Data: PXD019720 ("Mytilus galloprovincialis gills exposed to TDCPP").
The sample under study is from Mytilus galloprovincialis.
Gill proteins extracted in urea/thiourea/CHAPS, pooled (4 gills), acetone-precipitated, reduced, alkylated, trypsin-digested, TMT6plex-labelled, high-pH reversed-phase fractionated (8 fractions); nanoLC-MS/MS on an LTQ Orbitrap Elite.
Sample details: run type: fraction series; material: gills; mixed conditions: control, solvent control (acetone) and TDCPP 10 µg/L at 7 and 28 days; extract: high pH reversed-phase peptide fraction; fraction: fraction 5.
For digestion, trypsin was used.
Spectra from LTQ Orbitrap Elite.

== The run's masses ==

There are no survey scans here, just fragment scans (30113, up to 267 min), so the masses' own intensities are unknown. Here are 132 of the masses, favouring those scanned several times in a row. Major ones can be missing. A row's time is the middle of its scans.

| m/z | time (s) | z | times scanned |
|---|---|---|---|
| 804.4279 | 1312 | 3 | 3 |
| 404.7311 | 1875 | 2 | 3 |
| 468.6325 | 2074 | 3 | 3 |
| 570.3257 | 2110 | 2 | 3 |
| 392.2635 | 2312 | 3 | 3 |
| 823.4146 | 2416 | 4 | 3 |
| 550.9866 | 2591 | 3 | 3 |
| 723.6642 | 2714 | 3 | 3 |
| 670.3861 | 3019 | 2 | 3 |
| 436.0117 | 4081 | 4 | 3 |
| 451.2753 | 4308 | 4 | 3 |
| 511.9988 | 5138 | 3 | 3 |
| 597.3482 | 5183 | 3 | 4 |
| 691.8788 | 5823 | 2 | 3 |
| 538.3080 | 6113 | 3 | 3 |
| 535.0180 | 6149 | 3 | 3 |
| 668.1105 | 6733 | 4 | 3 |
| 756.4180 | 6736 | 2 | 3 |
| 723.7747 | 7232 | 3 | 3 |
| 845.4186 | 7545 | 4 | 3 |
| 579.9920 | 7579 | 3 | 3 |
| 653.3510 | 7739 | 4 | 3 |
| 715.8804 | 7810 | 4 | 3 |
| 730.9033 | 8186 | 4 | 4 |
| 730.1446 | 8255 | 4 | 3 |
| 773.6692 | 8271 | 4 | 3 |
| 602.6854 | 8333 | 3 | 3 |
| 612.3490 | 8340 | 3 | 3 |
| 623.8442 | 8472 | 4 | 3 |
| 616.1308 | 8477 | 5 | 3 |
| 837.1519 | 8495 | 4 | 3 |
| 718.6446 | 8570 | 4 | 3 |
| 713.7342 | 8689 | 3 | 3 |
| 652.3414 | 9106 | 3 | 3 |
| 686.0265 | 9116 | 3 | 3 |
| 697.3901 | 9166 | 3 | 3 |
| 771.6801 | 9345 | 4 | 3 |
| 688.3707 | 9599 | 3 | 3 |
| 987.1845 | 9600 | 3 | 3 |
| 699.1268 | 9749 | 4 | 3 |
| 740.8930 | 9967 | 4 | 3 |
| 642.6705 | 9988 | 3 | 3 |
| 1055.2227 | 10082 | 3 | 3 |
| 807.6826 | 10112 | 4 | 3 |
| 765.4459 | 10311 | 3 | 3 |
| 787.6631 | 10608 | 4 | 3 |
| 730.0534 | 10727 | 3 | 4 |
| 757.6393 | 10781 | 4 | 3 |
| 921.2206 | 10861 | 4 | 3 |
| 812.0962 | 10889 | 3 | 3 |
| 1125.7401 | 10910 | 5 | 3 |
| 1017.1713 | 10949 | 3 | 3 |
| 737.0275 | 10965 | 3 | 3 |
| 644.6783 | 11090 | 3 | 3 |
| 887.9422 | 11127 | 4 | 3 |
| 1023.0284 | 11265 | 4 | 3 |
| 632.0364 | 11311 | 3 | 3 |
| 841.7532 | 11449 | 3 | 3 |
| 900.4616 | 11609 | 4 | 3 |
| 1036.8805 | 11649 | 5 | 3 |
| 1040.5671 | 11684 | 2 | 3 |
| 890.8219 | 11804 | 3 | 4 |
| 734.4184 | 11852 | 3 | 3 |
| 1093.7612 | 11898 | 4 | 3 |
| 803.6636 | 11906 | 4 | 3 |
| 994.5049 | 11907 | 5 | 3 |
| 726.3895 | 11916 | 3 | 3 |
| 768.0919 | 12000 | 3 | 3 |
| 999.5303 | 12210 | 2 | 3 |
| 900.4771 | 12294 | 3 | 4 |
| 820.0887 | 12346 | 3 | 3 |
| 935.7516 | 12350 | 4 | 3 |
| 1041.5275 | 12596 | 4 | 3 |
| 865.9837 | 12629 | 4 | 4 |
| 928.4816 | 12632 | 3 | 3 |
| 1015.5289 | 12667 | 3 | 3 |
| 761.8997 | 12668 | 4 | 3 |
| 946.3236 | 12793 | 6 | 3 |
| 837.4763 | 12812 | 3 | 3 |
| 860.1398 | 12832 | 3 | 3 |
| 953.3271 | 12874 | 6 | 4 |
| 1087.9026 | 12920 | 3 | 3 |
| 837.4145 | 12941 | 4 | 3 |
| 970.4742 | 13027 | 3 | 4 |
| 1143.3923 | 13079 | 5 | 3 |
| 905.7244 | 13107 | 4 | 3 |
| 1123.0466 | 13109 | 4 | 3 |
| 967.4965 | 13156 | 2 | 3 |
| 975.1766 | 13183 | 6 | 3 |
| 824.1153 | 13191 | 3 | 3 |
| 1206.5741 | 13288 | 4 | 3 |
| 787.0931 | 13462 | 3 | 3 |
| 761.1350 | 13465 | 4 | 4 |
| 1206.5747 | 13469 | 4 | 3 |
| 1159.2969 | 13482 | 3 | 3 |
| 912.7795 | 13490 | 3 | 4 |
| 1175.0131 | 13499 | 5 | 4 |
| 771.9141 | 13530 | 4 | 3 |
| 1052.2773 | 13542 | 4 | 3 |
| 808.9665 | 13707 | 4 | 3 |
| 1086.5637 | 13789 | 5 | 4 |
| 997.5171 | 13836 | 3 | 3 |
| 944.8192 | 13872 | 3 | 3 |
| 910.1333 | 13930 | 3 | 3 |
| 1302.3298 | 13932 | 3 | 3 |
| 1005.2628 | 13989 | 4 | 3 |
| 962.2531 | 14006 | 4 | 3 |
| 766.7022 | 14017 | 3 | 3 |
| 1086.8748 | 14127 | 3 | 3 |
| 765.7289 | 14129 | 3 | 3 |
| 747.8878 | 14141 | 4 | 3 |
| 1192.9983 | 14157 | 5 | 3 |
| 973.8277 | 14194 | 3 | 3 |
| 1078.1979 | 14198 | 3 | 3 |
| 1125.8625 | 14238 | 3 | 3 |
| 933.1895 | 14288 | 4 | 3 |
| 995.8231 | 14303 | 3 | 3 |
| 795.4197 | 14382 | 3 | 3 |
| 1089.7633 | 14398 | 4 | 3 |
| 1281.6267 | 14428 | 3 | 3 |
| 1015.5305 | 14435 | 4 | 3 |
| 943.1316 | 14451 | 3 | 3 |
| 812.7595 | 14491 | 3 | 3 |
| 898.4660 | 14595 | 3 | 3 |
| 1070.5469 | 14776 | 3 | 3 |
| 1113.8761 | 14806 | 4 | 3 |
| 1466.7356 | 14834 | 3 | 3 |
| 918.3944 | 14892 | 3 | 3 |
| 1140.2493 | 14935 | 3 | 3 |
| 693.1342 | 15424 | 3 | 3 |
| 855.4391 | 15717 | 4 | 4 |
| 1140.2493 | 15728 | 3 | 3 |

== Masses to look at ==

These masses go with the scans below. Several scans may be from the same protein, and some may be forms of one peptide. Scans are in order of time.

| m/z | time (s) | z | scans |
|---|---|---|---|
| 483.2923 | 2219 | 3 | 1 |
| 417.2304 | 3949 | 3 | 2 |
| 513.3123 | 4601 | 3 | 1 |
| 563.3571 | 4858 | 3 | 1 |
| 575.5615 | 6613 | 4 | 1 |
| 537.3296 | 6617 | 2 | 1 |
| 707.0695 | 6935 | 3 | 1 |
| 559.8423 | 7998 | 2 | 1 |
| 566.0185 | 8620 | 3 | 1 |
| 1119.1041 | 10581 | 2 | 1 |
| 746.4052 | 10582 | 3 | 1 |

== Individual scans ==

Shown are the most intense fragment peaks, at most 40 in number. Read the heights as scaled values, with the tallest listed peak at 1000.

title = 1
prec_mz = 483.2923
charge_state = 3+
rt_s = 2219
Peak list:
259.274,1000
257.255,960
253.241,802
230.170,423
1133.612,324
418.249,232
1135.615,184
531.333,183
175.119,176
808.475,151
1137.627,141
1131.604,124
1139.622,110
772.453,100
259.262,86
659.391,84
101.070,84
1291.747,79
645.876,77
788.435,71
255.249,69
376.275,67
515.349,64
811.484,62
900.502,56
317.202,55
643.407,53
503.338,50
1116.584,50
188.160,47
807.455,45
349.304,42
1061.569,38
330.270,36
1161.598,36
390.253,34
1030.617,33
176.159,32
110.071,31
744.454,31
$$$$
Fragment matches:
- y(1), 175.119
- y(6), 1030.617
- b(1), 317.202
- b(2), 418.249
- b(3), 531.333
- b(4), 659.391
- b(5), 788.435
- y(2)-NH3, 515.349
- y(3)-NH3, 643.407
- y(4)-NH3, 772.453
- y(5)-NH3, 900.502
- a(2), 390.253
- a(3), 503.338
- imm. Q, 101.070
- intact tag, 230.170
Interpretation: [+229.1629]-STLQEQK[+229.1629]R (firm)
Source protein: Coatomer subunit alpha (MGAL_10B085042, A0A8B6EAM9)

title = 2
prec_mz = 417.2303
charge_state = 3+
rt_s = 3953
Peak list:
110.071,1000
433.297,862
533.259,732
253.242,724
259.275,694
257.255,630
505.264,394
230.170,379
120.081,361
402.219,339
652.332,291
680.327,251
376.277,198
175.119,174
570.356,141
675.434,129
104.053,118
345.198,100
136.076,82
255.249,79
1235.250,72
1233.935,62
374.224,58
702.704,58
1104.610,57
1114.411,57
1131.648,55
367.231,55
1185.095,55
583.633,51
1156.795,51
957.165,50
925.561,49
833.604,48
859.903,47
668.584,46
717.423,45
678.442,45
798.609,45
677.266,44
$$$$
Fragment matches:
- y(1), 376.277
- y(2), 433.297
- y(3), 570.356
- y(4), 717.423
- b(1), 345.198
- b(2), 402.219
- b(3), 533.259
- b(4), 680.327
- a(2), 374.224
- a(3), 505.264
- a(4), 652.332
- imm. M, 104.053
- imm. H, 110.071
- imm. F, 120.081
- intact tag, 230.170
Interpretation: [+229.1629]-DGMFHGK[+229.1629] (firm)
Source protein: MORN repeat-containing protein 5 (MGAL_10B077355, A0A8B6CAQ2)

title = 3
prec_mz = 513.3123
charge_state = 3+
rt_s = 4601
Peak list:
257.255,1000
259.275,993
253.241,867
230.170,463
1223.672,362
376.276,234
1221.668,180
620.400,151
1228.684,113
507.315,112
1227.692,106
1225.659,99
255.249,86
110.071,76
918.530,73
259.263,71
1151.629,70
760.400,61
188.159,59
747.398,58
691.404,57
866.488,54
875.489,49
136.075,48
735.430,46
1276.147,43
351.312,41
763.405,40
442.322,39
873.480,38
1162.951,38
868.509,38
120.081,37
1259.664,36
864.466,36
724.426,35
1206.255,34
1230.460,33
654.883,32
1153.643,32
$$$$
Fragment matches:
- y(1), 376.276
- y(2), 507.315
- y(3), 620.400
- y(4), 735.430
- y(5), 864.466
- b(4), 918.530
- intact tag, 230.170
Interpretation: [+229.1629]-SK[+229.1629]EDIMK[+229.1629] (good)
Source protein: Glutathione S-transferase (MGAL_10B047883, A0A8B6CJJ3)

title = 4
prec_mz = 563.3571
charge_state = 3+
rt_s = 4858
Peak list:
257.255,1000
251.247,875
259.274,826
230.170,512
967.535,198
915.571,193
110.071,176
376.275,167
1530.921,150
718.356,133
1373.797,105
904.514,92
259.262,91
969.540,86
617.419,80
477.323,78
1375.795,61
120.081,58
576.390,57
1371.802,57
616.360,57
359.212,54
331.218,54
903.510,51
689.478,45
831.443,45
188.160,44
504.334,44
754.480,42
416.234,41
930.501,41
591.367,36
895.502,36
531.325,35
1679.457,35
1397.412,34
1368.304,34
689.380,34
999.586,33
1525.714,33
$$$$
Fragment matches:
- y(1), 376.275
- y(2), 477.323
- y(3), 576.390
- y(4), 689.478
- y(6), 915.571
- b(1), 359.212
- b(2), 416.234
- b(5), 999.586
- a(1), 331.218
- intact tag, 230.170
Interpretation: [+229.1629]-EGK[+229.1629]PEIVTK[+229.1629] (good)
Source protein: Microtubule-associated protein (MGAL_10B025364, A0A8B6F2Y5)

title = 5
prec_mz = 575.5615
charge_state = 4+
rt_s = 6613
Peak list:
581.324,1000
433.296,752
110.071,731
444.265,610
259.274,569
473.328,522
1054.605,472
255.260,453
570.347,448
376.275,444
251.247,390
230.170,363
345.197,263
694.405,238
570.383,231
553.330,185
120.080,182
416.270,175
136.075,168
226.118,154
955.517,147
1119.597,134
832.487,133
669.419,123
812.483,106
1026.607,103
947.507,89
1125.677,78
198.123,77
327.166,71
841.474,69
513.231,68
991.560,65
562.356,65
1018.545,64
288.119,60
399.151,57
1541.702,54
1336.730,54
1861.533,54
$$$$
Fragment matches:
- y(1), 376.275
- y(2), 433.296
- y(4), 669.419
- y(5), 832.487
- y(6), 947.507
- y(7), 1018.545
- y(8), 1119.597
- b(1), 345.197
- b(2), 444.265
- b(3), 581.324
- b(4), 694.405
- b(5), 841.474
- b(6), 955.517
- a(2), 416.270
- a(3), 553.330
- internal PQ-CO, 198.123
- internal PQ, 226.118
- internal TAD, 288.119
- internal PQT, 327.166
- internal PQTAD, 513.231
- imm. H, 110.071
- imm. F, 120.080
- imm. Y, 136.075
- intact tag, 230.170
Interpretation: [+229.1629]-DVHIFNPQTADYVHGK[+229.1629] (firm)
Source protein: Vacuolar protein sorting-associated protein 13A/C (MGAL_10B034658, A0A8B6GVV3)

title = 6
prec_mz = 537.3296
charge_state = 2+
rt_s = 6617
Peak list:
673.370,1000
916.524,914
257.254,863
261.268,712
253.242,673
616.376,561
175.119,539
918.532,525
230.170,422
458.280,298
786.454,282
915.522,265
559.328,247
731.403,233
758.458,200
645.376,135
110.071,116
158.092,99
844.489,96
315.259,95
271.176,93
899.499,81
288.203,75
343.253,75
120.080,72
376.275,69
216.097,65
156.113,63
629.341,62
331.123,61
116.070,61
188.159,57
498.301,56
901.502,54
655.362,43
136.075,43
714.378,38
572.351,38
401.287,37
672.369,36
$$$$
Fragment matches:
- y(1), 175.119
- y(2), 288.203
- y(3), 401.287
- y(5), 616.376
- y(6), 731.403
- b(1), 343.253
- b(2), 458.280
- b(3), 559.328
- b(4), 673.370
- b(5), 786.454
- y(1)-NH3, 158.092
- y(2)-NH3, 271.176
- y(4)-NH3, 498.301
- y(6)-NH3, 714.378
- b(4)-H2O, 655.362
- a(1), 315.259
- a(4), 645.376
- a(5), 758.458
- internal DTN, 331.123
- intact tag, 230.170
Interpretation: [+229.1629]-IDTNILR (firm)
Source protein: Mitochondria-eating protein (MGAL_10B062570, A0A8B6BF25)

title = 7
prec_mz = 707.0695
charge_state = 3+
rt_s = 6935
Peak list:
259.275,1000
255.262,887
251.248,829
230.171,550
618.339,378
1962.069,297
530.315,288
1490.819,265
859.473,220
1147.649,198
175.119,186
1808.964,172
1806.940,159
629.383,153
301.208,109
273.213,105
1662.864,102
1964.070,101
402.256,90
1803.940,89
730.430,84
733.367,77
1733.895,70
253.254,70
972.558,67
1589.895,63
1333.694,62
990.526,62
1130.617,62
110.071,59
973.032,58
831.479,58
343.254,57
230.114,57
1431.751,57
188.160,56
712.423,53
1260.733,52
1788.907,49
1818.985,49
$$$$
Fragment matches:
- y(1), 175.119
- y(5), 618.339
- y(6), 733.367
- y(8), 1147.649
- y(9), 1260.733
- y(11), 1490.819
- y(12), 1589.895
- y(14), 1818.985
- b(1), 301.208
- b(2), 402.256
- b(3), 530.315
- b(4), 629.383
- b(5), 730.430
- b(6), 859.473
- b(7), 972.558
- y(8)-NH3, 1130.617
- b(5)-H2O, 712.423
- a(1), 273.213
- a(6), 831.479
- intact tag, 230.171
Interpretation: [+229.1629]-ATQVTEIGK[+229.1629]DC[+57.0215]IGLR (firm)
Source protein: Coatomer subunit alpha (MGAL_10B085042, A0A8B6EAM9)

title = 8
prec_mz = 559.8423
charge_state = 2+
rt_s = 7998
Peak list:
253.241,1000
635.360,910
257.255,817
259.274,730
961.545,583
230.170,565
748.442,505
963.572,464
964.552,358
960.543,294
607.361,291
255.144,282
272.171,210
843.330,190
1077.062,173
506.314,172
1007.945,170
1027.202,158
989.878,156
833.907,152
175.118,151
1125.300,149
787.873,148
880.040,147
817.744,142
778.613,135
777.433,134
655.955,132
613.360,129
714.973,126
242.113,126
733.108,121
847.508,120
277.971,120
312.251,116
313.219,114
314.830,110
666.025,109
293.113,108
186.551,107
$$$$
Fragment matches:
- y(1), 175.118
- y(2), 272.171
- y(5), 613.360
- b(2), 506.314
- b(3), 635.360
- b(4), 748.442
- b(5), 847.508
- y(2)-NH3, 255.144
- a(3), 607.361
- intact tag, 230.170
Interpretation: [+229.1629]-LYELVPR (fair)
Source protein: Stimulator of interferon protein 1 (A0A0C5Q4H8), if the peptide is right

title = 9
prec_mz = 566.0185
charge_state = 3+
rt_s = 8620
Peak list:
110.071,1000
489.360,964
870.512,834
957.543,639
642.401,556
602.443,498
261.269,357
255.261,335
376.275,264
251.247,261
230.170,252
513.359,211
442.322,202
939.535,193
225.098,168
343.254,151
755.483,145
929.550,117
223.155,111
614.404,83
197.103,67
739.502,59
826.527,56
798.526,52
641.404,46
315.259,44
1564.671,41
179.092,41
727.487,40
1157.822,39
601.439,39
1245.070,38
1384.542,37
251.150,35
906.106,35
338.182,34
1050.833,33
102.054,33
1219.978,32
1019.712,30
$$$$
Fragment matches:
- y(1), 376.275
- y(2), 489.360
- y(3), 602.443
- y(4), 739.502
- y(5), 826.527
- b(1), 343.254
- b(2), 442.322
- b(3), 513.359
- b(4), 642.401
- b(5), 755.483
- b(6), 870.512
- b(7), 957.543
- b(7)-H2O, 939.535
- a(1), 315.259
- a(4), 614.404
- a(5), 727.487
- a(7), 929.550
- internal SH-CO, 197.103
- internal HI-CO, 223.155
- internal SH, 225.098
- internal HI, 251.150
- internal SHI, 338.182
- imm. E, 102.054
- imm. H, 110.071
- intact tag, 230.170
Interpretation: [+229.1629]-LVAELDSHILK[+229.1629] (firm)
Source protein: Mitochondria-eating protein (MGAL_10B062570, A0A8B6BF25)

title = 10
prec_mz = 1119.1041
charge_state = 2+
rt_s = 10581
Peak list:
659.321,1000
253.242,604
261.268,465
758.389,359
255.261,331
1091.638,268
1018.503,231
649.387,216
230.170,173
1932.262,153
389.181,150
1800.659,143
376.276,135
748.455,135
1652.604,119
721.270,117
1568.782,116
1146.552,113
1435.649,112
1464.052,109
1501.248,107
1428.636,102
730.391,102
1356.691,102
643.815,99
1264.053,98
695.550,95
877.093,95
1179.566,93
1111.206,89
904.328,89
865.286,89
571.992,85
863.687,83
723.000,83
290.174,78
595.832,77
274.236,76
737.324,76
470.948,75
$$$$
Fragment matches:
- y(1), 376.276
- y(3), 649.387
- y(4), 748.455
- y(7), 1091.638
- b(4), 659.321
- b(5), 758.389
- b(7), 1018.503
- b(8), 1146.552
- a(5), 730.391
- internal PYQ, 389.181
- intact tag, 230.170
Interpretation: [+229.1629]-GQEDVPYQPFVVSWK[+229.1629] (firm)
Source protein: Secreted protein (MGAL_10B009658, A0A8B6EPU2)

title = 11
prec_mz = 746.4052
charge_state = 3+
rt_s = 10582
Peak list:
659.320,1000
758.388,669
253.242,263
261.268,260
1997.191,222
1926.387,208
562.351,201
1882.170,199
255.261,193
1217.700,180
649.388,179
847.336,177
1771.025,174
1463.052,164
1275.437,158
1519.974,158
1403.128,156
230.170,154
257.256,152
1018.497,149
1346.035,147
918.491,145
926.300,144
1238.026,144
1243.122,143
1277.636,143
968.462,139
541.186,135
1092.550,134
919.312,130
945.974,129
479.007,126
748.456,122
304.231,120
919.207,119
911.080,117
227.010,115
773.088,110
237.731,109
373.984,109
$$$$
Same neutral mass as scan 10, in a different charge state and at about the same time. Shared peaks include that scan's b(4), b(5), b(7), y(3) and y(4).
Fragment matches:
- y(2), 562.351
- y(3), 649.388
- y(4), 748.456
- b(4), 659.320
- b(5), 758.388
- b(7), 1018.497
- intact tag, 230.170
Interpretation: [+229.1629]-GQEDVPYQPFVVSWK[+229.1629] (good)
Source protein: Secreted protein (MGAL_10B009658, A0A8B6EPU2)

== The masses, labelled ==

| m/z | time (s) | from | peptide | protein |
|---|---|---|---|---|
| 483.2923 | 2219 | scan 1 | [+229.1629]-STLQEQK[+229.1629]R | Coatomer subunit alpha (A0A8B6EAM9) |
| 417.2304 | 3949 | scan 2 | [+229.1629]-DGMFHGK[+229.1629] | MORN repeat-containing protein 5 (A0A8B6CAQ2) |
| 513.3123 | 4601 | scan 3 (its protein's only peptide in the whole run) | [+229.1629]-SK[+229.1629]EDIMK[+229.1629] | Glutathione S-transferase (A0A8B6CJJ3) (rests on one peptide) |
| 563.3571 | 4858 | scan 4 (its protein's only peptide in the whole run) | [+229.1629]-EGK[+229.1629]PEIVTK[+229.1629] | Microtubule-associated protein (A0A8B6F2Y5) (rests on one peptide) |
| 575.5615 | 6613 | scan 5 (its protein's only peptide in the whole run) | [+229.1629]-DVHIFNPQTADYVHGK[+229.1629] | Vacuolar protein sorting-associated protein 13A/C (A0A8B6GVV3) (rests on one peptide) |
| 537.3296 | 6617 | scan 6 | [+229.1629]-IDTNILR | Mitochondria-eating protein (A0A8B6BF25) |
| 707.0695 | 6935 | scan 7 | [+229.1629]-ATQVTEIGK[+229.1629]DC[+57.0215]IGLR | Coatomer subunit alpha (A0A8B6EAM9) |
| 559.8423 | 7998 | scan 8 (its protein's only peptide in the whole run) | [+229.1629]-LYELVPR (uncertain) | Stimulator of interferon protein 1 (A0A0C5Q4H8), if the peptide is right (rests on one peptide) |
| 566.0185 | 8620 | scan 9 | [+229.1629]-LVAELDSHILK[+229.1629] | Mitochondria-eating protein (A0A8B6BF25) |
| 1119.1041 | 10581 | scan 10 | [+229.1629]-GQEDVPYQPFVVSWK[+229.1629] | Secreted protein (A0A8B6EPU2) |
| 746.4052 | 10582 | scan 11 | [+229.1629]-GQEDVPYQPFVVSWK[+229.1629] | Secreted protein (A0A8B6EPU2) |

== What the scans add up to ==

- Scans 1 and 7: 2 peptides of Coatomer subunit alpha (MGAL_10B085042, A0A8B6EAM9). These scans cover residues 1077-1084 and 1204-1218 of its 1225 residues.
- Scans 6 and 9: 2 peptides of Mitochondria-eating protein (MGAL_10B062570, A0A8B6BF25). These scans cover residues 415-425 and 527-533 of its 571 residues.